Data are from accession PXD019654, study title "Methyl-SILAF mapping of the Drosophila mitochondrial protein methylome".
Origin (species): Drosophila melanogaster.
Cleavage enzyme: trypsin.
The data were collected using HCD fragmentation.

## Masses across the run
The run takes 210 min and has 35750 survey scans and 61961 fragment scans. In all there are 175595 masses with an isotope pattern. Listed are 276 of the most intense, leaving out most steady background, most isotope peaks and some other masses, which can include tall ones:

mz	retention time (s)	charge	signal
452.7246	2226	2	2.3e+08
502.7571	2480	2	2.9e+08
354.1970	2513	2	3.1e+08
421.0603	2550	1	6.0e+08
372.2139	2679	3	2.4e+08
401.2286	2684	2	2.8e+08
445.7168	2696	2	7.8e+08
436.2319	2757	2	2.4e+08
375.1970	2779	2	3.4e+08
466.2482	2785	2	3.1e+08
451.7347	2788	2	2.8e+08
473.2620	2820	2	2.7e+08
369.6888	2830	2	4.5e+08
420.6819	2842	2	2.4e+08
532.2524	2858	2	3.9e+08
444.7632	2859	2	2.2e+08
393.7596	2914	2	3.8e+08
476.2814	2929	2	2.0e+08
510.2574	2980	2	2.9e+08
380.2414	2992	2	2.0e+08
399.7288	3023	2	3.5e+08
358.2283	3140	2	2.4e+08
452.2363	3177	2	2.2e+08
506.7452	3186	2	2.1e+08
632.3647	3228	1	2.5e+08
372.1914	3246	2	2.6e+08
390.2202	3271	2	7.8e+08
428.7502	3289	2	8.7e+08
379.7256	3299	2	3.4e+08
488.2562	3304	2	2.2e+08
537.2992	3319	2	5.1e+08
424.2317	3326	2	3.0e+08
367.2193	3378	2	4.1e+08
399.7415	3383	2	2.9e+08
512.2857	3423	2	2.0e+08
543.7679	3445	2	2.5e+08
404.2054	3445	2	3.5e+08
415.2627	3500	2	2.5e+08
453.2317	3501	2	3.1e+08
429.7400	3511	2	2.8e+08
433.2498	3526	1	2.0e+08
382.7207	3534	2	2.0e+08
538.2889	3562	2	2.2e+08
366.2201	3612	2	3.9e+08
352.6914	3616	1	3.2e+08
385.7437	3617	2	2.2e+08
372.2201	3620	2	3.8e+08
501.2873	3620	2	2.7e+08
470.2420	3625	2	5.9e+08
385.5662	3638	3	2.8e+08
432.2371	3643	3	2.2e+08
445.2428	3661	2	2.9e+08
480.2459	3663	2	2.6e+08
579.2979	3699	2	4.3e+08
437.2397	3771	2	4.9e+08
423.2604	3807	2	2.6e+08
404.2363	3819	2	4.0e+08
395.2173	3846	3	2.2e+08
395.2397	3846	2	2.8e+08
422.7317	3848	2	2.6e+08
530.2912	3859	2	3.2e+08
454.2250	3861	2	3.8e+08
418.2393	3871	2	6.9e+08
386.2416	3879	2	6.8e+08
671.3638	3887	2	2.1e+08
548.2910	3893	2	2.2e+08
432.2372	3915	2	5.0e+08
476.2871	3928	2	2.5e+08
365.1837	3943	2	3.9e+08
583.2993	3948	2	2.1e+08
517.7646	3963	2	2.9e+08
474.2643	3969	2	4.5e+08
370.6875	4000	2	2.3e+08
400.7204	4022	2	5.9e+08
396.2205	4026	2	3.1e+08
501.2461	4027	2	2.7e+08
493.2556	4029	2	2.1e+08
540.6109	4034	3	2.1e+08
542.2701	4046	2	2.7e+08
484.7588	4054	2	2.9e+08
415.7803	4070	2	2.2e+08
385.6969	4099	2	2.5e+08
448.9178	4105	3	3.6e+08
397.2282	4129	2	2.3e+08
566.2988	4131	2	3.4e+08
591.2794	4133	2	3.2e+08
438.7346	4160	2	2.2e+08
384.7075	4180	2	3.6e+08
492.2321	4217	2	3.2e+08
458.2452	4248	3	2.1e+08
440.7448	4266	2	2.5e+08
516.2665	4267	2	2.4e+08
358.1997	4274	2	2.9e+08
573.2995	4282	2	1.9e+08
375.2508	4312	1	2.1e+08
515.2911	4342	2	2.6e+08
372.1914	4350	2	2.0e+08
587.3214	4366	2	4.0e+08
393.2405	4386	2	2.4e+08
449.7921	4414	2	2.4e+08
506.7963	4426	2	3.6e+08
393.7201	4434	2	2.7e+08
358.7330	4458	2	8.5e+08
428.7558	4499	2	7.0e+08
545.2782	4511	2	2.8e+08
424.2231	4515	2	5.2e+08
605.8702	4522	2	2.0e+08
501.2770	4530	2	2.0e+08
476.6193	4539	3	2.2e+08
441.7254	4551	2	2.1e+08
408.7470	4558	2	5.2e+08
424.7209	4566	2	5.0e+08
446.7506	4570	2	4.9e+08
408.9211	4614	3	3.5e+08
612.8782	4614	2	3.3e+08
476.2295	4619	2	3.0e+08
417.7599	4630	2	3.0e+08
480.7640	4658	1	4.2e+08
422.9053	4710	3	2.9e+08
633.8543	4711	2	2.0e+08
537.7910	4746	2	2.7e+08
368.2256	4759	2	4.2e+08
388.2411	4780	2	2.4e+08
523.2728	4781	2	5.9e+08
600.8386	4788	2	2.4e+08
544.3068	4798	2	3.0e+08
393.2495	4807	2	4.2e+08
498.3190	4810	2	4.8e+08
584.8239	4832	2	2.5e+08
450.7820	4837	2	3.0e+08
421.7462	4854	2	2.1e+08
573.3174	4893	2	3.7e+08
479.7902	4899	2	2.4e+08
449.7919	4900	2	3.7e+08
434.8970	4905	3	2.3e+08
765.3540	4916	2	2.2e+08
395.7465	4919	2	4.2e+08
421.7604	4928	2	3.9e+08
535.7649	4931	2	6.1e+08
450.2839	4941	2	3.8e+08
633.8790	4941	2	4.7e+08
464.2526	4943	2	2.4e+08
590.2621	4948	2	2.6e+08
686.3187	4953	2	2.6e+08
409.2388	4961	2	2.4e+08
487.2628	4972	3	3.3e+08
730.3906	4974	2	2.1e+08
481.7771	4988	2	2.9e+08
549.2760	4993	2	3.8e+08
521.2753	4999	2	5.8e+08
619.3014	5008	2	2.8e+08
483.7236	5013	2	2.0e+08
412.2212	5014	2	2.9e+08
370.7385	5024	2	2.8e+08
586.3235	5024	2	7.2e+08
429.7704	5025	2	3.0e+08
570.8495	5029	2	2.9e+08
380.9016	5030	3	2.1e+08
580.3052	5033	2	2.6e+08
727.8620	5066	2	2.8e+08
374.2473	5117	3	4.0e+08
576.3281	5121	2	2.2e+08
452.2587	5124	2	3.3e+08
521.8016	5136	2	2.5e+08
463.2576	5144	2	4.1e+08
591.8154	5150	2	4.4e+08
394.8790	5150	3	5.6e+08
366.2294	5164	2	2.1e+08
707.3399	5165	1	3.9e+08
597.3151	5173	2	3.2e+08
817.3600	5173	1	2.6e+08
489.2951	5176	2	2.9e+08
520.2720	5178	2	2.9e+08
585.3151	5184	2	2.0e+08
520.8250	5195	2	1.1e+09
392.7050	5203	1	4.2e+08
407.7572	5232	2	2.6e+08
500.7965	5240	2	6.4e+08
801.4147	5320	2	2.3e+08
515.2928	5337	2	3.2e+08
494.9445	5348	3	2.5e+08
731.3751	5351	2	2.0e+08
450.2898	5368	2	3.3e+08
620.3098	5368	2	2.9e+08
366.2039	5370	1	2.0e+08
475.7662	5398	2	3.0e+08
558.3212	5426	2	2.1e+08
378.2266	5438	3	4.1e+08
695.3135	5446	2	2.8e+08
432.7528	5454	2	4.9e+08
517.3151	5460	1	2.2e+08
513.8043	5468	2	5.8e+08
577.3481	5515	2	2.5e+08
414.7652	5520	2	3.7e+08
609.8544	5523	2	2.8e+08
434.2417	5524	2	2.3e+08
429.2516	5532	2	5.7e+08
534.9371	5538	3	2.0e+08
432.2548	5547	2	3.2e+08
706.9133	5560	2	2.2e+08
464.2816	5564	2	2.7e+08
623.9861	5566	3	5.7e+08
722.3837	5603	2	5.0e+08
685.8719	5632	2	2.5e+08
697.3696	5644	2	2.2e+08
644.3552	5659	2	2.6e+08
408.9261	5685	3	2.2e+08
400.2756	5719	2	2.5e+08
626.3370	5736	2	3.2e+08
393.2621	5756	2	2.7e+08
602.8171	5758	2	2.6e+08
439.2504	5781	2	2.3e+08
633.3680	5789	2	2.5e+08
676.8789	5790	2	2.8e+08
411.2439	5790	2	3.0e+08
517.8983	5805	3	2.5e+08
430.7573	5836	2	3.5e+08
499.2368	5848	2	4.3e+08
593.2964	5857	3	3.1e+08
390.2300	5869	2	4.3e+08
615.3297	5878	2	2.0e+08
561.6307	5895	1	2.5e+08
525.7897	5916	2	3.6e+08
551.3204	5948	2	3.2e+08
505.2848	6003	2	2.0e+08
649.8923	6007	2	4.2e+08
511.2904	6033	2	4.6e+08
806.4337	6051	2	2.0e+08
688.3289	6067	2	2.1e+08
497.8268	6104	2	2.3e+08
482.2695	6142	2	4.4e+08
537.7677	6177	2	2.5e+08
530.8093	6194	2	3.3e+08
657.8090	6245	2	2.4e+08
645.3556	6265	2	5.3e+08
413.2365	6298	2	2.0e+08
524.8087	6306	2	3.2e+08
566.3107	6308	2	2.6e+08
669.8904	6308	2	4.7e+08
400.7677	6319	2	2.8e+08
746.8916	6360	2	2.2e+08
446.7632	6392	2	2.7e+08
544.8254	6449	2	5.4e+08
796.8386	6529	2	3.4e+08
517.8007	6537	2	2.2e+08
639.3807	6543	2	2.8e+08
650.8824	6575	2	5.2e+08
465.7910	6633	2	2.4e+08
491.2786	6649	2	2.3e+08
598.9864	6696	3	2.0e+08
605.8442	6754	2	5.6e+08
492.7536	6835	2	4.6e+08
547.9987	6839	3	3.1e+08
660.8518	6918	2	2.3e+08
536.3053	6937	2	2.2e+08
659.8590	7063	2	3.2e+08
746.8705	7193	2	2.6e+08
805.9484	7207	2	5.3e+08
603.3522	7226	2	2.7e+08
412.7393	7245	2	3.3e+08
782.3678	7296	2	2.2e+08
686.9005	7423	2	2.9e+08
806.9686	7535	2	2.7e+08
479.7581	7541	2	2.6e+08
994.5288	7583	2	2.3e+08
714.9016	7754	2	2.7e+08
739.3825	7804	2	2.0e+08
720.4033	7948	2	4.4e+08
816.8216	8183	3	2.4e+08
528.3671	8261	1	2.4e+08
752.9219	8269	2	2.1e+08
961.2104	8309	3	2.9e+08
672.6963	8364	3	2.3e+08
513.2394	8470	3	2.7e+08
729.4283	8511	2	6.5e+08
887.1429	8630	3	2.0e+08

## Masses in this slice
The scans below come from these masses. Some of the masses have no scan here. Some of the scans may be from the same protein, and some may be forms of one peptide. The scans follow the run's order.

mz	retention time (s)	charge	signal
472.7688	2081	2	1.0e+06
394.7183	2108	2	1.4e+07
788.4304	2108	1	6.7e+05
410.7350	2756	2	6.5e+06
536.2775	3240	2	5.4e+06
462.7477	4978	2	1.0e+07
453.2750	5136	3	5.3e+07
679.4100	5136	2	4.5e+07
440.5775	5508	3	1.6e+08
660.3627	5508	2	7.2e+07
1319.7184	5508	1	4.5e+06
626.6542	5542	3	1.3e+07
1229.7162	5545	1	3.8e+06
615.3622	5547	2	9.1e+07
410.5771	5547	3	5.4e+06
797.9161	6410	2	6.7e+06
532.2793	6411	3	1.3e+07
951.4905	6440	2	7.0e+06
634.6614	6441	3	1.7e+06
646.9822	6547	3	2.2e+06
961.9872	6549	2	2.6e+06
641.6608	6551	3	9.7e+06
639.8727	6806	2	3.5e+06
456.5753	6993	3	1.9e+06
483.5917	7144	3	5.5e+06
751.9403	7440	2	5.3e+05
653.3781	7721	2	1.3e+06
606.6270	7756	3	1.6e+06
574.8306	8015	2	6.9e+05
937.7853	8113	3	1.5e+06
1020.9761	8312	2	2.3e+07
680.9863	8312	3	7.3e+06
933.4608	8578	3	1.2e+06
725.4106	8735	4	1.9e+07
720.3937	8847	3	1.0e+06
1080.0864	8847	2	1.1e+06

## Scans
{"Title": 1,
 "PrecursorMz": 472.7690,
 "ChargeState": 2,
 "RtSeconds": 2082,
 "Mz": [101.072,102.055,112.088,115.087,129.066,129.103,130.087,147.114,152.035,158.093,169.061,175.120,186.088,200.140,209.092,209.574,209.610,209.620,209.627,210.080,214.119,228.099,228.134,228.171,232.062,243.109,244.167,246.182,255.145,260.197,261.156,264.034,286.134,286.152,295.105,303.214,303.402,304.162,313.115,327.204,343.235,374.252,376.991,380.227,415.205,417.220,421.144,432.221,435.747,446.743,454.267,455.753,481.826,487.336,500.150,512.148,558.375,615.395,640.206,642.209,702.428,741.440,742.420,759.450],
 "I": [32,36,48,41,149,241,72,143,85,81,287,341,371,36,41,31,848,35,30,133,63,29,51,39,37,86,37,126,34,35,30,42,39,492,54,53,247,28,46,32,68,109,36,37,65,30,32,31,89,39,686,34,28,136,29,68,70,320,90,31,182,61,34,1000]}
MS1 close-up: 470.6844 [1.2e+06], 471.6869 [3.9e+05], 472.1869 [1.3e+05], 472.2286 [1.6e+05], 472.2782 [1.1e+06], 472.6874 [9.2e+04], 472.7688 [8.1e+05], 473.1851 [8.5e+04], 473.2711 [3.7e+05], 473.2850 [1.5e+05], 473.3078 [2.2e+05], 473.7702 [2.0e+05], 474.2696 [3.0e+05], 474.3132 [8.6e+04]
Peak identities: 759.450 [y(8)]; 186.088 [b(2)]; 175.120 [y(1)]; 615.395 [y(6)]; 169.061 [b(2)-NH3]; 702.428 [y(7)]; 129.066 [int(GA)]; 487.336 [y(4)]; 374.252 [y(3)]; 435.747 [y(9)-NH3^2]; 243.109 [b(3)]; 158.093 [a(2)]; 558.375 [y(5)]; 741.440 [y(8)-H2O]; 303.214 [y(2)]; 112.088 [Imm-R-NH3]; 313.115 [b(4)-NH3]; 380.227 [y(8)^2]; 200.140 [int(AK)]; 742.420 [y(8)-NH3]; 101.072 [Imm-Q]
Likeliest peptide: GQGSGALAKR
Est. probability: 99%

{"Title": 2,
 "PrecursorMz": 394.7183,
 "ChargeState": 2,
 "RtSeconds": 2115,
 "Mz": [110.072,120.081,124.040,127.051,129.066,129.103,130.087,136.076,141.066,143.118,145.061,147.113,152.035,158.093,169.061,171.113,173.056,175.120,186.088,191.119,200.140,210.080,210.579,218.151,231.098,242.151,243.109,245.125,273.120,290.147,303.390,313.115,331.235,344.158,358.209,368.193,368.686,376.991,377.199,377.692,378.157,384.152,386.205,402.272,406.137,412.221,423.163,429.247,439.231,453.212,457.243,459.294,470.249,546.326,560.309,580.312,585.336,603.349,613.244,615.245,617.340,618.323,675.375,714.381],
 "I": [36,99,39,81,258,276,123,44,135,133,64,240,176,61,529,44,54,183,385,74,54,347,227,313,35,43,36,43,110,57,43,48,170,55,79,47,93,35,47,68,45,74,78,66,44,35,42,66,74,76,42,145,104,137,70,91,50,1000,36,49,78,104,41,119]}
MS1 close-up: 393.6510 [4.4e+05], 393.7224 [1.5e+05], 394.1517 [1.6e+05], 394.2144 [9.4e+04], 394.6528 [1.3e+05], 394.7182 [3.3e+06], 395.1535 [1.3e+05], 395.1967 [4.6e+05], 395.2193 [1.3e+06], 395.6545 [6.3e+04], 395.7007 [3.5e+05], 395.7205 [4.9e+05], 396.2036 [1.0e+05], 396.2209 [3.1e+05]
Against scan 1, the neutral mass is about 156.10 Da lighter. Recurring here: scan 1's b(2) and b(3). Shifted by that mass: that scan's y(2) to 147.113 (y(1) here), y(3) to 218.151 (y(2) here), y(4) to 331.235 (y(3) here), y(5) to 402.272 (y(4) here), y(6) to 459.294 (y(5) here).
Peak identities: 603.349 [y(7)]; 169.061 [b(2)-NH3]; 186.088 [b(2)]; 218.151 [y(2)]; 129.103 [y(1)-H2O]; 129.066 [int(GA)]; 147.113 [y(1)]; 331.235 [y(3)]; 459.294 [y(5)]; 546.326 [y(6)]; 130.087 [y(1)-NH3]; 714.381 [y(8)-NH3]; 273.120 [int(QGS)]; 127.051 [int(GS-H2O)]; 386.205 [p-NH3^2]; 402.272 [y(4)]; 145.061 [int(GS)]; 158.093 [a(2)]; 200.140 [y(2)-H2O]; 585.336 [y(7)-H2O]; 313.115 [b(4)-NH3]; 242.151 [int(GAL)]; 243.109 [b(3)]
Likeliest peptide: GQGSGALAK
Est. probability: 99%

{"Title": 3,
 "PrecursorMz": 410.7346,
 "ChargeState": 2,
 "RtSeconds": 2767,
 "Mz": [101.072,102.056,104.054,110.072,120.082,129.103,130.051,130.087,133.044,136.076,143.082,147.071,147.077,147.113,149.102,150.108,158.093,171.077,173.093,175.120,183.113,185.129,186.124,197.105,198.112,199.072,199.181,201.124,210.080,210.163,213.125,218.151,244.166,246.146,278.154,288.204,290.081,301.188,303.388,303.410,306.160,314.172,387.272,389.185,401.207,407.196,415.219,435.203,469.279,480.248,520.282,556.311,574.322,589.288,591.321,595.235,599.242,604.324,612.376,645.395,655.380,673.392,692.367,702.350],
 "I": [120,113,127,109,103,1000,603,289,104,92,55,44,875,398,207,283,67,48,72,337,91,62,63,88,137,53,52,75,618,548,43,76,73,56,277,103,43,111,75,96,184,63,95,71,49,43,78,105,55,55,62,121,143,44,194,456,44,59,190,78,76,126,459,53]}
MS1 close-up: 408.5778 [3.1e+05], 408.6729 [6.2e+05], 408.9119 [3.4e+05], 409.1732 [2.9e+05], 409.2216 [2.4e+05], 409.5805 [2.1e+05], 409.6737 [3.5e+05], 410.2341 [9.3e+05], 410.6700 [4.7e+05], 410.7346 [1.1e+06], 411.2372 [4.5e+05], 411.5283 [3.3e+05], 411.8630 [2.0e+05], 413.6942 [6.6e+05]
Peak identities: 129.103 [y(1)-H2O]; 692.367 [y(6)]; 147.113 [y(1)]; 130.087 [y(1)-NH3]; 278.154 [y(2)]; 591.321 [y(5)]; 104.054 [Imm-M]; 102.056 [Imm-E]; 301.188 [b(3)]; 389.185 [y(3)-H2O]; 520.282 [y(4)]; 407.196 [y(3)]; 213.125 [b(2)-NH3]
Likeliest peptide: KTALEMK
Est. probability: 99%

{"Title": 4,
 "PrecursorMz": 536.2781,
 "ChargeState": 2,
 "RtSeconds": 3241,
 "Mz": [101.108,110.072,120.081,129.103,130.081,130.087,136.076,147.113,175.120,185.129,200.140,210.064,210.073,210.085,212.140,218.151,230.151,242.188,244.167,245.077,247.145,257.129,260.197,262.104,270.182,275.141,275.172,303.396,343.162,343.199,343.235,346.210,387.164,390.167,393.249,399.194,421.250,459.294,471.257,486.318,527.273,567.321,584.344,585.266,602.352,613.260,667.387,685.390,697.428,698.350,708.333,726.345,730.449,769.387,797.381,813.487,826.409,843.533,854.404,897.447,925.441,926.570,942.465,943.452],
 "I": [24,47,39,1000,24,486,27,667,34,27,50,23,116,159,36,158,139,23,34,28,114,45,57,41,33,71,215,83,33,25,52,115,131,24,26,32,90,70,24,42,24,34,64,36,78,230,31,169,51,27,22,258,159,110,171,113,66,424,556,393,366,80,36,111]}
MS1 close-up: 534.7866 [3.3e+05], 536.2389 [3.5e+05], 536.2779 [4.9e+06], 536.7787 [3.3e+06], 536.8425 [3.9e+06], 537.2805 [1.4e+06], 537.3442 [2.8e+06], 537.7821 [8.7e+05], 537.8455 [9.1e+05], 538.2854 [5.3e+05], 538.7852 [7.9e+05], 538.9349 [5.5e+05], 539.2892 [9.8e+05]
Peak identities: 129.103 [y(1)-H2O]; 147.113 [y(1)]; 854.404 [b(8)]; 130.087 [y(1)-NH3]; 897.447 [a(9)]; 925.441 [b(9)]; 726.345 [b(6)]; 613.260 [b(5)]; 275.172 [y(3)]; 797.381 [b(7)]; 685.390 [y(7)]; 218.151 [y(2)]; 230.151 [y(5)^2]; 387.164 [b(3)]; 346.210 [y(4)]; 769.387 [a(7)]; 421.250 [y(8)^2]; 459.294 [y(5)]; 826.409 [a(8)]; 200.140 [y(2)-H2O]; 585.266 [a(5)]; 399.194 [b(7)^2]; 185.129 [int(LA)]; 698.350 [a(6)]; 343.199 [y(7)^2]; 527.273 [p-H2O^2]; 101.108 [Imm-K]; 708.333 [b(6)-H2O]
Likeliest peptide: (fo)-SDRPELAGAK
Est. probability: 80%
Other possibilities: S(fo)DRPELAGAK 10%
These differ only in where the modification sits.

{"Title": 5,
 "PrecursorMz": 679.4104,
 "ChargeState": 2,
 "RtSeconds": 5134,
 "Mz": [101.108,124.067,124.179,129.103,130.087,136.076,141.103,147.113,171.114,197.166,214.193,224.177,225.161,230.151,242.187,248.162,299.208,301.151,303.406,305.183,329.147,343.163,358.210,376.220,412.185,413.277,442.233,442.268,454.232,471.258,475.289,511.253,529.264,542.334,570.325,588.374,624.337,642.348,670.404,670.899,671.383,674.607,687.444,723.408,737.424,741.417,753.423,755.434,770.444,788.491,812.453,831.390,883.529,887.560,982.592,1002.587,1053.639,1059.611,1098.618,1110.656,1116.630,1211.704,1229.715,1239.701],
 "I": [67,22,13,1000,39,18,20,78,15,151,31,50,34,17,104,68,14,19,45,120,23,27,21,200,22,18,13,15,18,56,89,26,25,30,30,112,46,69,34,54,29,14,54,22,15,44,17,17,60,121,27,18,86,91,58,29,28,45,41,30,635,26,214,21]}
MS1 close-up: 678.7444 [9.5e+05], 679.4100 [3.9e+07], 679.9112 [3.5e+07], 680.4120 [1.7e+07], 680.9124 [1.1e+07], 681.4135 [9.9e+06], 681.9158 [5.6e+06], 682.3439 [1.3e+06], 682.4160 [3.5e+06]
Peak identities: 129.103 [y(1)-H2O]; 1116.630 [y(12)]; 1229.715 [y(13)]; 376.220 [y(4)]; 788.491 [y(8)]; 305.183 [y(3)]; 588.374 [y(6)]; 242.187 [b(2)]; 887.560 [y(9)]; 475.289 [y(5)]; 883.529 [b(9)]; 147.113 [y(1)]; 248.162 [y(2)]; 101.108 [a(1)]; 770.444 [b(8)]; 982.592 [b(10)]; 471.258 [b(5)]; 670.899 [p-NH3^2]; 687.444 [y(7)]; 224.177 [b(2)-H2O]; 1059.611 [y(11)]; 1098.618 [y(12)-H2O]; 130.087 [y(1)-NH3]; 225.161 [b(2)-NH3]; 670.404 [p-H2O^2]; 214.193 [a(2)]; 570.325 [b(6)]; 542.334 [a(6)]; 1110.656 [b(12)]; 1002.587 [y(10)]; 1053.639 [b(11)]; 343.163 [int(IGGD)]; 1211.704 [b(13)]; 329.147 [int(GGDV)]; 358.210 [y(4)-H2O]; 454.232 [b(5)-NH3]; 413.277 [int(VTVL)]; 753.423 [b(8)-NH3]; 230.151 [y(2)-H2O]; 442.268 [b(9)^2]; 171.114 [int(IG)]; 299.208 [b(3)]
Likeliest peptide: KIGGDVTVLVAGTK
Est. probability: 99%

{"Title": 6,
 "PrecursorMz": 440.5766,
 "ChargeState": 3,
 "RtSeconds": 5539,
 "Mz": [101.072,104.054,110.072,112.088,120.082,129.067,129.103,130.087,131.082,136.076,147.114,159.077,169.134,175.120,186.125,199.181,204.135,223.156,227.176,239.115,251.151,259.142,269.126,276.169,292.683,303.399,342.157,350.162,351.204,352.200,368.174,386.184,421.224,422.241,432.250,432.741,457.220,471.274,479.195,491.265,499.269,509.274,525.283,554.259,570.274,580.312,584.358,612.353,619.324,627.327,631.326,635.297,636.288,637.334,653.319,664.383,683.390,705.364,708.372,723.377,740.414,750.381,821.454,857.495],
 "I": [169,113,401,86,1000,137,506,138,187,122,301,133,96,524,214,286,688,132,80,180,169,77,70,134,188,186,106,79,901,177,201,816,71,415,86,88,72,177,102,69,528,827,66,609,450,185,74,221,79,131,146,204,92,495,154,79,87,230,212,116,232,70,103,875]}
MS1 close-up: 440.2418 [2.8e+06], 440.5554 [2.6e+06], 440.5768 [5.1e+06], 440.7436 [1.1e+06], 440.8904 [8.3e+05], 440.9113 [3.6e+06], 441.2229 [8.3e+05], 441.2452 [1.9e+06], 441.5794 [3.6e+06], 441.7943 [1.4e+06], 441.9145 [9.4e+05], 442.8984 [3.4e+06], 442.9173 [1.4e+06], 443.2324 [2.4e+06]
Peak identities: 120.082 [Imm-F]; 351.204 [y(3)]; 509.274 [y(5)]; 386.184 [b(3)]; 204.135 [y(2)]; 499.269 [b(4)]; 129.103 [y(1)-H2O]; 637.334 [y(7)]; 422.241 [y(4)]; 110.072 [Imm-H]; 147.114 [y(1)]; 199.181 [int(IL-CO)]; 740.414 [b(7)]; 612.353 [b(5)]; 186.125 [y(2)-H2O]; 708.372 [y(8)]; 368.174 [b(3)-H2O]; 131.082 [int(AS-CO)]; 580.312 [y(6)]; 239.115 [int(TH)]; 471.274 [a(4)]; 352.200 [int(THI)]; 251.151 [int(HI)]; 101.072 [int(AG-CO)]; 130.087 [y(1)-NH3]; 129.067 [int(AG)]; 159.077 [int(AS)]; 223.156 [int(HI-CO)]; 821.454 [y(9)]; 683.390 [b(6)]; 227.176 [int(IL)]; 619.324 [y(7)-H2O]; 584.358 [a(5)]; 491.265 [y(5)-H2O]
Likeliest peptide: FTHILAGASAFGK
Est. probability: 99%

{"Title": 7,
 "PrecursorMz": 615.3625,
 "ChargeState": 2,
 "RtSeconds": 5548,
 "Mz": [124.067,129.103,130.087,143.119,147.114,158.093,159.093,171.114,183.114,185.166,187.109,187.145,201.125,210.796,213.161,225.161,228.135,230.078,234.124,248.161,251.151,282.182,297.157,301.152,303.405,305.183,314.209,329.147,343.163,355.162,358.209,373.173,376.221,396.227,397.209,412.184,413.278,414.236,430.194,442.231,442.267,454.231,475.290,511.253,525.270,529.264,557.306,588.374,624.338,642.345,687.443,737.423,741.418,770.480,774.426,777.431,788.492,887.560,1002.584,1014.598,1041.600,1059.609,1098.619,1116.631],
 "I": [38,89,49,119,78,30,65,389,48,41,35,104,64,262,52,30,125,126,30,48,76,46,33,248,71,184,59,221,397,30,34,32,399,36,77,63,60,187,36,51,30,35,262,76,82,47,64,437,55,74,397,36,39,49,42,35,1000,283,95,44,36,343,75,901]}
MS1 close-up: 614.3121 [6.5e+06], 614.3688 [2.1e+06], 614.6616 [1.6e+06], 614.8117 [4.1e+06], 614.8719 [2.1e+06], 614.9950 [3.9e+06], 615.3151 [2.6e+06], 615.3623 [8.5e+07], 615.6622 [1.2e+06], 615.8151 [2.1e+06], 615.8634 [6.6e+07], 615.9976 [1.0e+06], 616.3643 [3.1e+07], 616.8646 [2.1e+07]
Compared with scan 5, this peptide measures about 128.10 Da lighter. Shared peaks include that scan's y(5), y(6), y(7), y(8), y(9), y(10), y(11) and y(12). Moved by the same mass: scan 5's b(3) to 171.114 (b(2) here), b(5) to 343.163 (b(4) here), b(6) to 442.231 (b(5) here), b(8) to 642.345 (b(7) here).
Peak identities: 788.492 [y(8)]; 1116.631 [y(12)]; 588.374 [y(6)]; 376.221 [y(4)]; 343.163 [b(4)]; 687.443 [y(7)]; 171.114 [b(2)]; 1059.609 [y(11)]; 887.560 [y(9)]; 475.290 [y(5)]; 329.147 [int(GGDV)]; 414.236 [a(5)]; 305.183 [y(3)]; 230.078 [int(GGD)]; 228.135 [b(3)]; 143.119 [a(2)]; 1002.584 [y(10)]; 129.103 [y(1)-H2O]; 525.270 [b(6)-H2O]; 147.114 [y(1)]; 1098.619 [y(12)-H2O]; 642.345 [b(7)]; 201.125 [int(VT)]; 413.278 [int(VTVL)]; 314.209 [int(TVL)]; 624.338 [b(7)-H2O]; 213.161 [int(VL)]; 442.231 [b(5)]; 770.480 [y(8)-H2O]; 130.087 [y(1)-NH3]; 248.161 [y(2)]; 183.114 [int(VT-H2O)]; 185.166 [int(VL-CO)]; 737.423 [b(8)-H2O]; 1041.600 [y(11)-H2O]; 358.209 [y(4)-H2O]; 373.173 [int(GDVT)]
Likeliest peptide: IGGDVTVLVAGTK
Est. probability: 99%

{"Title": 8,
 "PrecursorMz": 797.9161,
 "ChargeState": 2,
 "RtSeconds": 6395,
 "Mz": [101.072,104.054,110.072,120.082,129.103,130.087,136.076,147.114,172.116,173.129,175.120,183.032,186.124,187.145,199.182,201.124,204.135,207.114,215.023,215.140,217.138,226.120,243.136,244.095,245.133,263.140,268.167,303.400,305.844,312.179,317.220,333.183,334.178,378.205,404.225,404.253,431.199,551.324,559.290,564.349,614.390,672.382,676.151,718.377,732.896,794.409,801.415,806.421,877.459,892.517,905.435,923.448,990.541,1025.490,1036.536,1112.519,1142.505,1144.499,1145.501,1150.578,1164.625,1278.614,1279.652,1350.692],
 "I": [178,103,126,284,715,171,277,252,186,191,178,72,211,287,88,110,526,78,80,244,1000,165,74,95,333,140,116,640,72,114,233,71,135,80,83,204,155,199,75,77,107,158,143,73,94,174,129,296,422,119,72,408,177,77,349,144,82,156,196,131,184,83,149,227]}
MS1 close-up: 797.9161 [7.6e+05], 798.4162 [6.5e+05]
Peak identities: 217.138 [a(2)]; 129.103 [y(1)-H2O]; 204.135 [y(2)]; 923.448 [y(8)]; 1036.536 [y(9)]; 245.133 [b(2)]; 120.082 [Imm-F]; 147.114 [y(1)]; 215.140 [int(IE-CO)]; 317.220 [y(3)]; 1350.692 [y(12)]; 186.124 [y(2)-H2O]; 404.253 [y(4)]; 551.324 [y(5)]; 173.129 [int(SI-CO)]; 1164.625 [y(10)]; 794.409 [y(7)]; 130.087 [y(1)-NH3]; 672.382 [b(6)]; 431.199 [b(4)]; 1279.652 [y(11)]; 801.415 [b(7)]; 201.124 [int(SI)]; 104.054 [Imm-M]; 244.095 [int(EN)]; 1278.614 [b(11)]; 559.290 [b(5)]; 243.136 [int(IE)]; 905.435 [y(8)-H2O]
Likeliest peptide: MIADKIENEFSIGK
Est. probability: 99%

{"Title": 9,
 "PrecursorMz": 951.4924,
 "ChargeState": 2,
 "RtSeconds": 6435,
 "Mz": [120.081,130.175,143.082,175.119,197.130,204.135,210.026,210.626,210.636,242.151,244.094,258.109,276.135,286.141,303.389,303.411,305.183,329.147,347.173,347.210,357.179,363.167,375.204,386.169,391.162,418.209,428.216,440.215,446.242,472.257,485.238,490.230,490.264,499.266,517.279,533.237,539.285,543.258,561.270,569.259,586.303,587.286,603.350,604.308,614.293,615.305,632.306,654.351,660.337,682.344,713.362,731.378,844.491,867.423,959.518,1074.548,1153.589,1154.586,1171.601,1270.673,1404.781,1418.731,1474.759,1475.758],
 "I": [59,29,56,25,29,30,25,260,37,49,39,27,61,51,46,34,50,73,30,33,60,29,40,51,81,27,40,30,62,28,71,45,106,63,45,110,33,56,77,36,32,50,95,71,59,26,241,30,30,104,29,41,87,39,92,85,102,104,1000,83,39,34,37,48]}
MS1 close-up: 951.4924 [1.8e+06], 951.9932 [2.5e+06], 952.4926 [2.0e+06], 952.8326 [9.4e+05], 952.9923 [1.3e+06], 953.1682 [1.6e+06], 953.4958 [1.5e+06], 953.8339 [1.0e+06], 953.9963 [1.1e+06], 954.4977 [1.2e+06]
Peak identities: 1171.601 [y(11)]; 632.306 [b(7)]; 490.264 [y(5)]; 682.344 [int(PN(deam)DLQI)]; 1154.586 [y(11)-H2O 13C]; 1153.589 [y(11)-H2O]; 603.350 [y(6)]; 959.518 [y(9)]; 844.491 [y(8)]; 1074.548 [y(10)]; 1270.673 [y(12)]; 391.162 [int(DAGF)]; 604.308 [a(7)]; 485.238 [b(6)]; 276.135 [int(AGF)]; 357.179 [b(4)]; 614.293 [b(7)-H2O]; 120.081 [Imm-F]; 143.082 [b(2)]; 286.141 [int(AVD)]; 305.183 [y(3)]; 242.151 [b(3)]; 1475.758 [y(14) 13C]; 731.378 [b(8)]; 428.216 [b(5)]; 375.204 [int(AGFV)]; 244.094 [int(DAG)]; 1474.759 [y(14)]; 569.259 [int(PN(deam)DLQ)]; 586.303 [y(11)^2]; 204.135 [y(2)]; 713.362 [b(8)-H2O]; 197.130 [int(VP)]; 472.257 [y(5)-H2O]
Likeliest peptide: AAVDAGFVPN(deam)DLQIGQTGK
Est. probability: 99%

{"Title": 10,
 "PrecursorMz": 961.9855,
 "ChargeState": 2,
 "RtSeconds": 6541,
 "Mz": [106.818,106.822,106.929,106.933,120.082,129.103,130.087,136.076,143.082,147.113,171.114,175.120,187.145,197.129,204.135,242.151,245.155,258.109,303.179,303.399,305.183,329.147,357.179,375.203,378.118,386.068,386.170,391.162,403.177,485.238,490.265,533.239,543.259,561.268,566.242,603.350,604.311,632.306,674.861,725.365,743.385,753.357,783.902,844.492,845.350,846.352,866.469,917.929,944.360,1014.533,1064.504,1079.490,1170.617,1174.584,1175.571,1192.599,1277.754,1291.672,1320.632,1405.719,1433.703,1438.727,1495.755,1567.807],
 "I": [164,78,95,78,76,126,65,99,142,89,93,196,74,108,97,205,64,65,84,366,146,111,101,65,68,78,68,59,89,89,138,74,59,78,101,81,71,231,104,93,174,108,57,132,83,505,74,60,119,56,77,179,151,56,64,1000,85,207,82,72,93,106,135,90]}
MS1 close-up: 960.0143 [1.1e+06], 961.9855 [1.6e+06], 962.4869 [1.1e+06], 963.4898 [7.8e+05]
Relative to scan 9, this peptide measures about 20.99 Da heavier. Shared peaks include scan 9's b(4), b(6), b(7), y(2), y(3), y(5), y(6) and y(8). Shifted by that mass: that scan's y(11) to 1192.599, y(12) to 1291.672, y(14) to 1495.755.
Peak identities: 1192.599 [y(11)]; 632.306 [b(7)]; 1291.672 [y(12)]; 242.151 [b(3)]; 1079.490 [b(11)]; 305.183 [y(3)]; 143.082 [b(2)]; 490.265 [y(5)]; 1495.755 [y(14)]; 844.492 [y(8)]; 129.103 [y(1)-H2O]; 197.129 [int(VP)]; 1438.727 [y(13)]; 357.179 [b(4)]; 204.135 [y(2)]; 171.114 [int(AV)]; 1433.703 [b(14)]; 147.113 [y(1)]; 485.238 [b(6)]; 1320.632 [b(13)]; 603.350 [y(6)]; 120.082 [Imm-F]; 1405.719 [a(14)]; 604.311 [a(7)]; 375.203 [int(AGFV)]; 130.087 [y(1)-NH3]; 1175.571 [y(11)-NH3]; 391.162 [int(DAGF)]; 783.902 [y(15)^2]; 1174.584 [y(11)-H2O]
Likeliest peptide: AAVDAGFVPNDLQIGQTGK, carrying a sodium ion in place of a proton (+21.982 Da) at an undetermined site
Est. probability: 90%

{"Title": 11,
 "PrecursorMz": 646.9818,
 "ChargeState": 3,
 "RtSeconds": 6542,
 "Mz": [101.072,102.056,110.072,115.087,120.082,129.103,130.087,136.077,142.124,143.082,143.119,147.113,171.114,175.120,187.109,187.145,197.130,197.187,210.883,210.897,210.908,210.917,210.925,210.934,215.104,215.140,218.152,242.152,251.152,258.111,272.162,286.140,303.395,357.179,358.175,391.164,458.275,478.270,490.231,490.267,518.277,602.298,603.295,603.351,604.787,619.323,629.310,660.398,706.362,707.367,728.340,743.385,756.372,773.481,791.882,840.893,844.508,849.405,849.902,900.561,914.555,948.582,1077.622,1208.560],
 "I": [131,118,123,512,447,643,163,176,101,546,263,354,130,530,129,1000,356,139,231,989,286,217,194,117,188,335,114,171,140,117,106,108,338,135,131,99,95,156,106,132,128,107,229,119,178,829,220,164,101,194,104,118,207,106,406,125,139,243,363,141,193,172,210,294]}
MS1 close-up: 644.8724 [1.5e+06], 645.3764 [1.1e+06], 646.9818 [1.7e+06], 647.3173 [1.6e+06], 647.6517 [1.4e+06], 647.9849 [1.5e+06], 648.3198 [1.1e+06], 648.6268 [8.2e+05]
Peak identities: 129.103 [y(1)-H2O]; 143.082 [b(2)]; 115.087 [a(2)]; 120.082 [Imm-F]; 791.882 [y(15)^2]; 849.902 [y(16)^2 13C]; 147.113 [y(1)]; 1208.560 [y(11)]; 849.405 [y(16)^2]; 756.372 [y(14)^2]; 604.787 [y(11)^2]; 242.152 [b(3)]; 130.087 [y(1)-NH3]; 844.508 [y(8)]; 357.179 [b(4)]; 490.267 [y(5)]; 101.072 [Imm-Q]; 187.109 [y(2)-NH3]; 840.893 [y(16)-NH3^2]; 603.351 [y(6)]; 286.140 [int(AVD)]; 490.231 [y(9)-H2O^2]; 391.164 [int(DAGF)]
Likeliest peptide: AAVDAGFVPNDLQIGQTGK + a calcium ion in place of two protons (+37.947 Da) (site open)
Est. probability: 40%

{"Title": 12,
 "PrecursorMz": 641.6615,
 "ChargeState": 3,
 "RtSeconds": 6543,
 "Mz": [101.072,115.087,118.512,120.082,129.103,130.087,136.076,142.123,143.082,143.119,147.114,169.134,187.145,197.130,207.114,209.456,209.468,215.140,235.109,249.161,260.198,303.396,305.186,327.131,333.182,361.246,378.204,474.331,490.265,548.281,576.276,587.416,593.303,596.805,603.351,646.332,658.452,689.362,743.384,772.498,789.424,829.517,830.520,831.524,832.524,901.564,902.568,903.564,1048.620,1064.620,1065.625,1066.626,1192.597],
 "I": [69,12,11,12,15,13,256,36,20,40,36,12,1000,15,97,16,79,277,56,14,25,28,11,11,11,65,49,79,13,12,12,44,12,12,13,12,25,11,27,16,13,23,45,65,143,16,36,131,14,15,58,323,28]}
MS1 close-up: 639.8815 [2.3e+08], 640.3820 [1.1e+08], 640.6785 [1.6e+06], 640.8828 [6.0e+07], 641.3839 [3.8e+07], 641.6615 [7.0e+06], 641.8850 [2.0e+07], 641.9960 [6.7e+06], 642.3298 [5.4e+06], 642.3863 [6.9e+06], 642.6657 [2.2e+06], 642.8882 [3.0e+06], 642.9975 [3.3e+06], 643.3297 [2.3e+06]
Peak identities: 101.072 [Imm-Q]; 147.114 [y(1)]; 1192.597 [y(11)]; 143.082 [b(2)]; 129.103 [y(1)-H2O]; 603.351 [y(6)]; 130.087 [y(1)-NH3]; 490.265 [y(5)]; 646.332 [y(12)^2]; 115.087 [a(2)]; 596.805 [y(11)^2]; 120.082 [Imm-F]; 548.281 [y(10)^2]; 305.186 [y(3)]
Likeliest peptide: AAVDAGFVPNDLQIGQTGK with a sodium ion in place of a proton (+21.982 Da) (unlocalised)
Est. probability: 40%

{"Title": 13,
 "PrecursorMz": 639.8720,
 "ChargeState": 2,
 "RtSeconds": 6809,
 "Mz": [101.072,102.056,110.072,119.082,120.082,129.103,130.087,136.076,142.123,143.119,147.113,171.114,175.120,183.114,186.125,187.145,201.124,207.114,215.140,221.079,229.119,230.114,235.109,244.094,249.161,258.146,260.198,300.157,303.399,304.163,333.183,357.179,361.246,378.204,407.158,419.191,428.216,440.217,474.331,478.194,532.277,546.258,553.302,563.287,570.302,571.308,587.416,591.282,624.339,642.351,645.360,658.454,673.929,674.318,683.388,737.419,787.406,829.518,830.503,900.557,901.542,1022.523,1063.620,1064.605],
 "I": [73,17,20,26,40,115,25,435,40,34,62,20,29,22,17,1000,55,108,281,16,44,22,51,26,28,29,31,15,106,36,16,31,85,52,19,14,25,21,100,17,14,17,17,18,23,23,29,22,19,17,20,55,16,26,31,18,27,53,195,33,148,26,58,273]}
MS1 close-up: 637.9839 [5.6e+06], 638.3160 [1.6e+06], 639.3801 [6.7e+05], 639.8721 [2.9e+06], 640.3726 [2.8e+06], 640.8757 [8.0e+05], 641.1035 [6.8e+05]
Peak identities: 187.145 [a(2)]; 136.076 [Imm-Y]; 215.140 [b(2)]; 1064.605 [y(10)]; 830.503 [y(8)]; 901.542 [y(9)]; 129.103 [y(1)-H2O]; 207.114 [int(YA-CO)]; 474.331 [y(4)]; 361.246 [y(3)]; 147.113 [y(1)]; 658.454 [y(6)]; 378.204 [b(3)]; 235.109 [int(YA)]; 260.198 [y(2)]; 357.179 [int(GN(deam)AI)]; 587.416 [y(5)]; 787.406 [b(8)-H2O]; 674.318 [b(7)-H2O]; 244.094 [int(AGN(deam))]; 130.087 [y(1)-NH3]; 407.158 [int(YAGN(deam))]; 300.157 [int(N(deam)AI)]
Likeliest peptide: TIYAGN(deam)AILTLK
Est. probability: 98%

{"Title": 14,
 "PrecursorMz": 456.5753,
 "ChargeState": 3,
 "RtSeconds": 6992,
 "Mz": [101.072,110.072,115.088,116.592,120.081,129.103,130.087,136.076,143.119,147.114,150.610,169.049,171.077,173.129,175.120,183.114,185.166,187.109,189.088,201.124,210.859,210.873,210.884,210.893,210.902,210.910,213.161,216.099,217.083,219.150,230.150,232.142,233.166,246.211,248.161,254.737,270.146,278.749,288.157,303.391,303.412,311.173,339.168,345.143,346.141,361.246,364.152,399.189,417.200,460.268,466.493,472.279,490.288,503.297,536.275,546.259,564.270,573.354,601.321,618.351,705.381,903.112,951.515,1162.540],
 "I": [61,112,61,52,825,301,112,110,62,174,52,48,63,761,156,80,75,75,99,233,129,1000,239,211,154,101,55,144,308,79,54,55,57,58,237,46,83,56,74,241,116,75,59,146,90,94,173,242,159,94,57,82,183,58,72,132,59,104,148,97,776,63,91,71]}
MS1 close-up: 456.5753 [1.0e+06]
Peak identities: 120.081 [Imm-F]; 705.381 [y(6)]; 173.129 [a(2)]; 217.083 [int(SE)]; 129.103 [y(1)-H2O]; 399.189 [b(4)-H2O]; 248.161 [y(2)]; 201.124 [b(2)]; 490.288 [y(4)]; 147.114 [y(1)]; 364.152 [int(SEF)]; 417.200 [b(4)]; 601.321 [y(5)-NH3]; 345.143 [int(SQE)]; 216.099 [int(SQ)]; 546.259 [b(5)-H2O]; 130.087 [y(1)-NH3]; 189.088 [int(SE-CO)]; 618.351 [y(5)]; 361.246 [y(3)]; 951.515 [y(8)]; 346.141 [int(SEF-H2O)]; 270.146 [b(3)-H2O]; 472.279 [y(4)-H2O]; 183.114 [b(2)-H2O]; 187.109 [int(VS)]; 288.157 [b(3)]; 536.275 [a(5)]; 101.072 [Imm-Q]; 564.270 [b(5)]; 230.150 [y(2)-H2O]
Likeliest peptide: SLSEFVSQELTK
Est. probability: 99%

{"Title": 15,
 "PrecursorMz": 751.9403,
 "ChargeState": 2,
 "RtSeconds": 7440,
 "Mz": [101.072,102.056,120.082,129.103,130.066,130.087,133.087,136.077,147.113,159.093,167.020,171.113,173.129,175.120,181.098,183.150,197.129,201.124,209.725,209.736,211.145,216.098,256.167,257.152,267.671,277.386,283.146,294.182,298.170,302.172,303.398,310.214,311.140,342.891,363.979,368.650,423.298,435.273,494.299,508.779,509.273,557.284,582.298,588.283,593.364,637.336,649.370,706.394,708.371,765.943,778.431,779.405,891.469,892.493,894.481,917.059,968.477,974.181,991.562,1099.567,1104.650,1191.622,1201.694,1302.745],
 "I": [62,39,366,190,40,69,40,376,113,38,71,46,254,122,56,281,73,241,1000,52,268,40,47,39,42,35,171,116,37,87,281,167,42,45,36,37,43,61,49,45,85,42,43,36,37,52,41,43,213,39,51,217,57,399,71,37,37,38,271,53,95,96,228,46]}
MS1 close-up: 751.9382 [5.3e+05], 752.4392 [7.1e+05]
Peak identities: 892.493 [y(8)]; 120.082 [Imm-F]; 991.562 [y(9)]; 173.129 [a(2)]; 201.124 [b(2)]; 1201.694 [y(11)]; 779.405 [y(7)]; 708.371 [y(6)]; 129.103 [y(1)-H2O]; 310.214 [int(PLV)]; 294.182 [y(2)]; 147.113 [y(1)]; 1104.650 [y(10)]; 302.172 [b(3)]; 509.273 [y(4)]; 130.087 [y(1)-NH3]; 101.072 [Imm-Q]; 637.336 [y(5)]; 494.299 [b(5)-H2O]; 256.167 [int(LAA)]; 1302.745 [y(12)]; 423.298 [int(PLVL)]; 593.364 [b(6)-H2O]
Likeliest peptide: SLTPLVLAAQSQFK
Est. probability: 99%

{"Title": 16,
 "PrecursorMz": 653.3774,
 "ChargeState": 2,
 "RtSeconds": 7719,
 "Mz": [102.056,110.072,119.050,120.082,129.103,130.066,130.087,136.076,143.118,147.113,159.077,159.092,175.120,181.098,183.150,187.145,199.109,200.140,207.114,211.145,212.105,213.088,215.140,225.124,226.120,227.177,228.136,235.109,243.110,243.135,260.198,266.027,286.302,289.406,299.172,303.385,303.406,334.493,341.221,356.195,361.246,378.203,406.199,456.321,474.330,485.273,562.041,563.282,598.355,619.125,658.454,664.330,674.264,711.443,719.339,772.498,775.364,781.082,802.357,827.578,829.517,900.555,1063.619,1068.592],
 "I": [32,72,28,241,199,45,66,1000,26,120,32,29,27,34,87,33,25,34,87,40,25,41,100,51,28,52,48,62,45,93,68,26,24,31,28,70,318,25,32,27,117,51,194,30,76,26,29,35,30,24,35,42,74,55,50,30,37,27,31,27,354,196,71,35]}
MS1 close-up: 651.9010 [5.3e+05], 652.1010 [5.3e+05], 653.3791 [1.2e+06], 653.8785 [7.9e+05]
Compared with scan 13, the neutral mass is about 27.01 Da heavier. Shared peaks include scan 13's y(1), y(2), y(3), y(4) and y(6).
Peak identities: 136.076 [Imm-Y]; 829.517 [y(8)]; 129.103 [y(1)-H2O]; 900.555 [y(9)]; 406.199 [b(3)]; 147.113 [y(1)]; 361.246 [y(3)]; 215.140 [a(2)]; 243.135 [b(2)]; 207.114 [int(YA-CO)]; 474.330 [y(4)]; 1063.619 [y(10)]; 260.198 [y(2)]; 130.087 [y(1)-NH3]; 235.109 [int(YA)]; 227.177 [int(IL)]; 225.124 [b(2)-H2O]; 378.203 [a(3)]; 719.339 [b(7)]; 243.110 [int(AGN)]; 658.454 [y(6)]; 102.056 [a(1)]; 456.321 [y(4)-H2O]; 772.498 [y(7)]; 299.172 [int(NAI)]; 356.195 [int(GNAI)]
Likeliest peptide: (fo)-TIYAGNAILTLK
Est. probability: 90%

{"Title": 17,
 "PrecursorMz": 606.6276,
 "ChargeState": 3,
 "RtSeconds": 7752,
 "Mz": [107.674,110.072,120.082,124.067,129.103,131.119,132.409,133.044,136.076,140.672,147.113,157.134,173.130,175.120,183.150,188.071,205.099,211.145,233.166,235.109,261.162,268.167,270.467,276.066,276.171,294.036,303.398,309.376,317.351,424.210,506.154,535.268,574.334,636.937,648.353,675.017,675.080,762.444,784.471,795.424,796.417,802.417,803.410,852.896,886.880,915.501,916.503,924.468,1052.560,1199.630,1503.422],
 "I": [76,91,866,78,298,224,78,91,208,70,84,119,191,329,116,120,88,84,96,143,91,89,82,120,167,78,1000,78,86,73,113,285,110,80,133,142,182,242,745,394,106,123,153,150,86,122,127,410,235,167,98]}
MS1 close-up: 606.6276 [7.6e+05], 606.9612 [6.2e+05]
Peak identities: 120.082 [Imm-F]; 924.468 [y(7)]; 795.424 [y(6)]; 175.120 [y(1)]; 535.268 [y(4)]; 1052.560 [y(8)]; 1199.630 [y(9)]; 852.896 [y(13)^2]; 648.353 [y(5)]; 506.154 [int(C(cam)DTE)]; 133.044 [Imm-C(cam)]
Likeliest peptide: IC(cam)DTEFKEFLSC(cam)IR
Est. probability: 99%

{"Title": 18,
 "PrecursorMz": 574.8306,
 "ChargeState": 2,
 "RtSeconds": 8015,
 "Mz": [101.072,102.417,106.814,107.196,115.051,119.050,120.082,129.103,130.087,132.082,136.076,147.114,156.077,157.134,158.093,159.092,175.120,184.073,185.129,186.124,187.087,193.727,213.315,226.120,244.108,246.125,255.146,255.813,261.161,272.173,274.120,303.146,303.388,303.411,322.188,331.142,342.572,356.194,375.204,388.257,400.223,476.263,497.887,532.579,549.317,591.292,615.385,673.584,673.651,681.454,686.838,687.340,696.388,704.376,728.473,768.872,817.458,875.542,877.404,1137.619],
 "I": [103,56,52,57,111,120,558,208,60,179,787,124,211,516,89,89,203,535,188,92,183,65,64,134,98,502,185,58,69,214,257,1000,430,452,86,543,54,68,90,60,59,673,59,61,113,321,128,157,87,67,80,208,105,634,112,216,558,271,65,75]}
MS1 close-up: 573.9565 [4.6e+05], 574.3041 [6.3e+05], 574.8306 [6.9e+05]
Peak identities: 120.082 [Imm-F]; 246.125 [a(2)]; 875.542 [y(7)]; 274.120 [b(2)]; 129.103 [y(1)-H2O]; 615.385 [y(5)]; 147.114 [y(1)]; 728.473 [y(6)]; 101.072 [Imm-Q]; 159.092 [Imm-W]; 388.257 [y(3)]; 130.087 [y(1)-NH3]
Likeliest peptide: SWFINLQIK
Est. probability: 85%

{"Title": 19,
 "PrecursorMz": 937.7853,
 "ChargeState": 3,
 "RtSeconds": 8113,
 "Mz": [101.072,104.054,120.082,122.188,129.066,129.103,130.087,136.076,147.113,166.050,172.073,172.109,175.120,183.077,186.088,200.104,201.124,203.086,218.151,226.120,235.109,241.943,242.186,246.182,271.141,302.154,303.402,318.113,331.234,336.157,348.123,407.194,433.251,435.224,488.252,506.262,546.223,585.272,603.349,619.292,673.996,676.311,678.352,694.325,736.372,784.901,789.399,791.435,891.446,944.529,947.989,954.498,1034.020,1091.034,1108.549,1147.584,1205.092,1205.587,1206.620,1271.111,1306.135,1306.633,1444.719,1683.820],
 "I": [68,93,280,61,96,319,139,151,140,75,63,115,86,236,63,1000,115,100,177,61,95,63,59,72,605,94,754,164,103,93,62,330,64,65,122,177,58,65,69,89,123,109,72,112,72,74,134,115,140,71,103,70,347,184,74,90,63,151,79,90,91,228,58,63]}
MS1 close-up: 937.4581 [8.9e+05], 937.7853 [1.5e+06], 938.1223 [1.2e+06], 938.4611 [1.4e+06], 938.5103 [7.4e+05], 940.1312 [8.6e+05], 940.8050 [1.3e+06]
Compared with scan 2, this peptide measures about 2022.91 Da heavier. Recurring here: scan 2's y(1), y(2), y(3) and y(7).
Peak identities: 200.104 [b(2)]; 271.141 [b(3)]; 1034.020 [y(20)^2]; 129.103 [y(1)-H2O]; 120.082 [Imm-F]; 183.077 [b(2)-NH3]; 1306.633 [y(25)^2]; 218.151 [y(2)]; 318.113 [int(AMD)]; 1205.587 [y(23)^2]; 891.446 [y(17)^2]; 147.113 [y(1)]; 130.087 [y(1)-NH3]; 172.109 [a(2)]; 201.124 [y(2)-NH3]; 331.234 [y(3)]; 947.989 [y(18)^2]; 203.086 [int(AM)]; 129.066 [int(GA)]; 104.054 [Imm-M]; 1271.111 [y(24)^2]; 1206.620 [y(12)]; 944.529 [y(10)]; 603.349 [y(7)]; 101.072 [Imm-Q]; 186.088 [int(GQ)]
Likeliest peptide: AQAMDLDGN(deam)LVDDFVFDRGQGSGALAK
Est. probability: 65%
Other possibilities: AQAMDLDGNLVDDFVFDRGQGSGALAK selected as M+1 10%
Either deamidation, or the instrument picked a heavier isotope.

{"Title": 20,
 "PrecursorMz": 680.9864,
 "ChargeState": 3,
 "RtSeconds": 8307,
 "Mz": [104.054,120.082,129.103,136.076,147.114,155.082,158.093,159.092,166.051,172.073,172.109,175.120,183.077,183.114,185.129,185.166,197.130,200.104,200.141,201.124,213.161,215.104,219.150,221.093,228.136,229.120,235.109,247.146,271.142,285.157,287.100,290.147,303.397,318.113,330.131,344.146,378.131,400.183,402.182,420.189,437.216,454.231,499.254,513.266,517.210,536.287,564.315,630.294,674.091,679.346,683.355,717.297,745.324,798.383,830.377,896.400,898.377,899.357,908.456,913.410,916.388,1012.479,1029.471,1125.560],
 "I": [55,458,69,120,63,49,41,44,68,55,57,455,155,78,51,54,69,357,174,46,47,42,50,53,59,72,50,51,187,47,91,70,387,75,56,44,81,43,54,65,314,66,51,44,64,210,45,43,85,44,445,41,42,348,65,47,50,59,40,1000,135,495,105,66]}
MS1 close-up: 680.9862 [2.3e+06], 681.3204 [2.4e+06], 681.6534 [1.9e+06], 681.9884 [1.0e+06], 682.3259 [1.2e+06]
Peak identities: 913.410 [y(7)]; 1012.479 [y(8)]; 120.082 [Imm-F]; 175.120 [y(1)]; 683.355 [y(5)]; 200.104 [b(2)]; 798.383 [y(6)]; 437.216 [y(3)]; 536.287 [y(4)]; 271.142 [b(3)]; 200.141 [int(NL-CO)]; 183.077 [b(2)-NH3]; 916.388 [b(9)]; 1029.471 [b(10)]; 287.100 [int(DGN)]; 378.131 [int(DDF)]; 318.113 [int(AMD)]; 229.120 [int(DL)]; 290.147 [y(2)]; 1125.560 [y(9)]; 420.189 [y(3)-NH3]; 517.210 [b(5)]; 228.136 [int(NL)]; 899.357 [b(9)-NH3]; 172.109 [a(2)]; 330.131 [int(VDD)]; 104.054 [Imm-M]; 172.073 [int(GN)]; 185.166 [int(LV-CO)]; 402.182 [b(4)]; 247.146 [int(FV)]; 219.150 [int(FV-CO)]; 898.377 [b(9)-H2O]; 285.157 [int(GNL)]; 213.161 [int(LV)]; 201.124 [int(DL-CO)]; 344.146 [int(DLD)]; 630.294 [b(6)]; 400.183 [int(LDGN)]; 215.104 [int(VD)]; 745.324 [b(7)]; 158.093 [y(1)-NH3]
Likeliest peptide: AQAMDLDGNLVDDFVFDR
Est. probability: 99%

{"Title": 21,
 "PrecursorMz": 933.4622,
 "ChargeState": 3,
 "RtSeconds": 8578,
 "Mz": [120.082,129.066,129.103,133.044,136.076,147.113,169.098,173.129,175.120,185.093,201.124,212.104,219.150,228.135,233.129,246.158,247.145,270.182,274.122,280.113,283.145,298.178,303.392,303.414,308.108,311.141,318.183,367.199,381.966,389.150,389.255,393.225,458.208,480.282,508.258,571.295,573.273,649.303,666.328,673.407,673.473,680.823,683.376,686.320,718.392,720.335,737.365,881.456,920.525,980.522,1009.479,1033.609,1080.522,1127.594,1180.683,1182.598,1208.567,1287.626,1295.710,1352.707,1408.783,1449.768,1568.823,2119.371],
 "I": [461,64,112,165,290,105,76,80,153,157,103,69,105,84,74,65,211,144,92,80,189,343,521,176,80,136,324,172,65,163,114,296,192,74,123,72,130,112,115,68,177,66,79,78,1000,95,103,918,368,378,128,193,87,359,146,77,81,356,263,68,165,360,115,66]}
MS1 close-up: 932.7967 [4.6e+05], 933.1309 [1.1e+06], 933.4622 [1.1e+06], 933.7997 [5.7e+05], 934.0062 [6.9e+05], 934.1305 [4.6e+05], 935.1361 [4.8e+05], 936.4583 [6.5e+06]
Peak identities: nothing assigned
Likeliest peptide: no peptide assigned

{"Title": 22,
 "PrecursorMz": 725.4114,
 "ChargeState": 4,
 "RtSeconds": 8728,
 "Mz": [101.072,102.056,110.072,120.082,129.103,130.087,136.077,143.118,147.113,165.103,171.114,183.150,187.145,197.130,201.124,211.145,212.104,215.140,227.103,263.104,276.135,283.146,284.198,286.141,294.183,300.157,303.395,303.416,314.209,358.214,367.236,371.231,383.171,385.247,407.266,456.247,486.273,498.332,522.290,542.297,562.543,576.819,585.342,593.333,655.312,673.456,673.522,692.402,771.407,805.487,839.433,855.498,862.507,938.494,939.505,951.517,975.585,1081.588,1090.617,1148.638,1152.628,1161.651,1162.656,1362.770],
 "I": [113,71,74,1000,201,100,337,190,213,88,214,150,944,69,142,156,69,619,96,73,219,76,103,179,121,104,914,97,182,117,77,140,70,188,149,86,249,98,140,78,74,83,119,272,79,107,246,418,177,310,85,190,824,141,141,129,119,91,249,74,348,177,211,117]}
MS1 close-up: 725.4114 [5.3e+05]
Peak identities: 120.082 [Imm-F]; 187.145 [a(2)]; 862.507 [y(8)]; 215.140 [b(2)]; 692.402 [y(6)]; 1152.628 [b(11)]; 805.487 [y(7)]; 593.333 [y(5)]; 486.273 [int(PIFQ)]; 1090.617 [y(10)]; 276.135 [int(FQ)]; 171.114 [int(VA)]; 147.113 [y(1)]; 1162.656 [y(11) 13C]; 129.103 [y(1)-H2O]; 143.118 [int(VA-CO)]; 855.498 [b(8)]; 385.247 [b(4)]; 314.209 [b(3)]; 286.141 [int(VAD)]; 1161.651 [y(11)]; 211.145 [int(PI)]; 183.150 [int(PI-CO)]; 407.266 [y(3)]; 522.290 [y(4)]; 294.183 [y(2)]; 975.585 [y(9)]; 585.342 [int(PIFQV)]; 358.214 [int(PIF)]; 1362.770 [b(13)]; 101.072 [Imm-Q]; 300.157 [int(ADI)]; 284.198 [int(IVA)]; 130.087 [y(1)-NH3]; 498.332 [b(5)]; 227.103 [int(PE)]; 1081.588 [b(10)]; 576.819 [b(11)^2]; 367.236 [b(4)-H2O]; 102.056 [Imm-E]; 197.130 [b(2)-H2O]
Likeliest peptide: TIVAINKDPEAPIFQVADIGIVADLFK selected as M+1
Est. probability: 98%

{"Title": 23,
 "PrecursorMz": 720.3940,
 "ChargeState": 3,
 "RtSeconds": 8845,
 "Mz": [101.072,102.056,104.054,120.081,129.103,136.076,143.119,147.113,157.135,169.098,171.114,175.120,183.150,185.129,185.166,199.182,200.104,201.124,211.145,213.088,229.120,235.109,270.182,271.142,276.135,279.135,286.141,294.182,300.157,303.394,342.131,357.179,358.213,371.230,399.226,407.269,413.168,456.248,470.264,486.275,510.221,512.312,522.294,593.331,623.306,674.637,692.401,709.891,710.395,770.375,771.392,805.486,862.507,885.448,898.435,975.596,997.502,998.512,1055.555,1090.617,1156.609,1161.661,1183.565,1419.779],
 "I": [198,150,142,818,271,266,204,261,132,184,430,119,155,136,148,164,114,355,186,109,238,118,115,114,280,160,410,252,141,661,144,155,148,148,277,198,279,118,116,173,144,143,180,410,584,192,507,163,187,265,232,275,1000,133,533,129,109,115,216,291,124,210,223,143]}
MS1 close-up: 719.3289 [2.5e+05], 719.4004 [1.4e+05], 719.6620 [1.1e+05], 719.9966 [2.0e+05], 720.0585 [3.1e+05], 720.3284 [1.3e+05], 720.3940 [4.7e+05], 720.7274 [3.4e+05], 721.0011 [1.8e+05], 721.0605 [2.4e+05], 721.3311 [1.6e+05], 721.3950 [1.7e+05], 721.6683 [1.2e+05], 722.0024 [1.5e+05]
Peak identities: 862.507 [y(8)]; 120.081 [Imm-F]; 623.306 [b(6)]; 898.435 [b(8)]; 692.401 [y(6)]; 171.114 [int(VA)]; 593.331 [y(5)]; 286.141 [int(VAD)]; 201.124 [int(DI-CO)]; 1090.617 [y(10)]; 276.135 [int(FQ)]; 413.168 [b(4)]; 399.226 [int(VADI)]; 805.486 [y(7)]; 129.103 [y(1)-H2O]; 770.375 [b(7)]; 147.113 [y(1)]; 294.182 [y(2)]; 229.120 [int(DI)]; 1183.565 [b(11)]; 1161.661 [y(11)]; 143.119 [int(VA-CO)]; 101.072 [Imm-Q]; 407.269 [y(3)]; 211.145 [int(PI)]; 169.098 [int(AP)]; 522.294 [y(4)]; 486.275 [int(PIFQ)]; 183.150 [int(PI-CO)]; 357.179 [int(ADIG)]; 102.056 [Imm-E]; 358.213 [int(PIF)]; 510.221 [b(5)]; 342.131 [b(3)]; 300.157 [int(ADI)]; 975.596 [y(9)]; 270.182 [int(GIV)]; 998.512 [b(9) 13C]; 213.088 [b(2)]; 997.502 [b(9)]
Likeliest peptide: DPEAPIFQVADIGIVADLFK selected as M+1
Est. probability: 99%

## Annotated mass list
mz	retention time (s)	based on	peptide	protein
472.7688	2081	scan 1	GQGSGALAKR	L2HGDH
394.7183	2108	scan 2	GQGSGALAK	L2HGDH
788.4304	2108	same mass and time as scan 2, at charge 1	GQGSGALAK	L2HGDH
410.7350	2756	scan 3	KTALEMK	GH02741p3 (B7YZN4)
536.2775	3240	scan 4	(fo)-SDRPELAGAK (site uncertain)	wal
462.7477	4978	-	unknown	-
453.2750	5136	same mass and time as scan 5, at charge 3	KIGGDVTVLVAGTK	wal
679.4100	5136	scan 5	KIGGDVTVLVAGTK	wal
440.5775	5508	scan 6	FTHILAGASAFGK	wal
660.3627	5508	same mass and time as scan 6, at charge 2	FTHILAGASAFGK	wal
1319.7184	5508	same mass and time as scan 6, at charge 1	FTHILAGASAFGK	wal
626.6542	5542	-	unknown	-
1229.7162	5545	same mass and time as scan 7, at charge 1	IGGDVTVLVAGTK	wal
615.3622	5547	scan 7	IGGDVTVLVAGTK	wal
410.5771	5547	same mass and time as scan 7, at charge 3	IGGDVTVLVAGTK	wal
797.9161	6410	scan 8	MIADKIENEFSIGK	L2HGDH
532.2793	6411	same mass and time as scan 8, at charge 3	MIADKIENEFSIGK	L2HGDH
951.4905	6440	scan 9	AAVDAGFVPN(deam)DLQIGQTGK	wal
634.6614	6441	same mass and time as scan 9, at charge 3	AAVDAGFVPN(deam)DLQIGQTGK	wal
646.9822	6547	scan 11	AAVDAGFVPNDLQIGQTGK plus a calcium ion in place of two protons (+37.947 Da), site not determined (only a guess)	wal, if the peptide is right
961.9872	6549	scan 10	AAVDAGFVPNDLQIGQTGK + a sodium ion in place of a proton (+21.982 Da) (site open)	wal
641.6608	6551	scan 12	AAVDAGFVPNDLQIGQTGK with a sodium ion in place of a proton (+21.982 Da) (unlocalised) (only a guess)	wal, if the peptide is right
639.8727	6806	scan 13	TIYAGN(deam)AILTLK	wal
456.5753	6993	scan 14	SLSEFVSQELTK	wal
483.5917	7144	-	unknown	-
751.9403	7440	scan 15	SLTPLVLAAQSQFK	wal
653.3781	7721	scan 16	(fo)-TIYAGNAILTLK	wal
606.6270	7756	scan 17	IC(cam)DTEFKEFLSC(cam)IR	GH02741p3 (B7YZN4)
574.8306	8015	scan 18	SWFINLQIK	L2HGDH
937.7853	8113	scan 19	AQAMDLDGN(deam)LVDDFVFDRGQGSGALAK (uncertain)	L2HGDH, if the peptide is right
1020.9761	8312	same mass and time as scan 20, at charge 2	AQAMDLDGNLVDDFVFDR	L2HGDH
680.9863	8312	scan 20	AQAMDLDGNLVDDFVFDR	L2HGDH
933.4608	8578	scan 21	unknown	-
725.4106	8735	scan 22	TIVAINKDPEAPIFQVADIGIVADLFK selected as M+1	wal
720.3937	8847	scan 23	DPEAPIFQVADIGIVADLFK selected as M+1	wal
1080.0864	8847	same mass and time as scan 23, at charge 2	DPEAPIFQVADIGIVADLFK selected as M+1	wal

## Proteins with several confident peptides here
- Scans 1, 2, 8, 18 and 20: 5 peptides of L-2-hydroxyglutarate dehydrogenase, mitochondrial (L2HGDH, Q9VJ28). These scans cover residues 363-371, 394-421 and 442-455 of its 455 residues. Scan 19 may belong here too.
- Scans 3 and 17: 2 peptides of GH02741p3 (Dmel\CG42380, B7YZN4). These scans cover residues 42-62 of its 65 residues.
- Scans 4, 5, 6, 7, 9, 10, 13, 14, 15, 16, 22 and 23: 10 peptides of LD07532p (wal, Q7KLW5). These scans cover residues 55-68, 100-126, 156-167, 205-226, 260-278 and 305-331 of its 340 residues. Scans 11 and 12 may belong here too.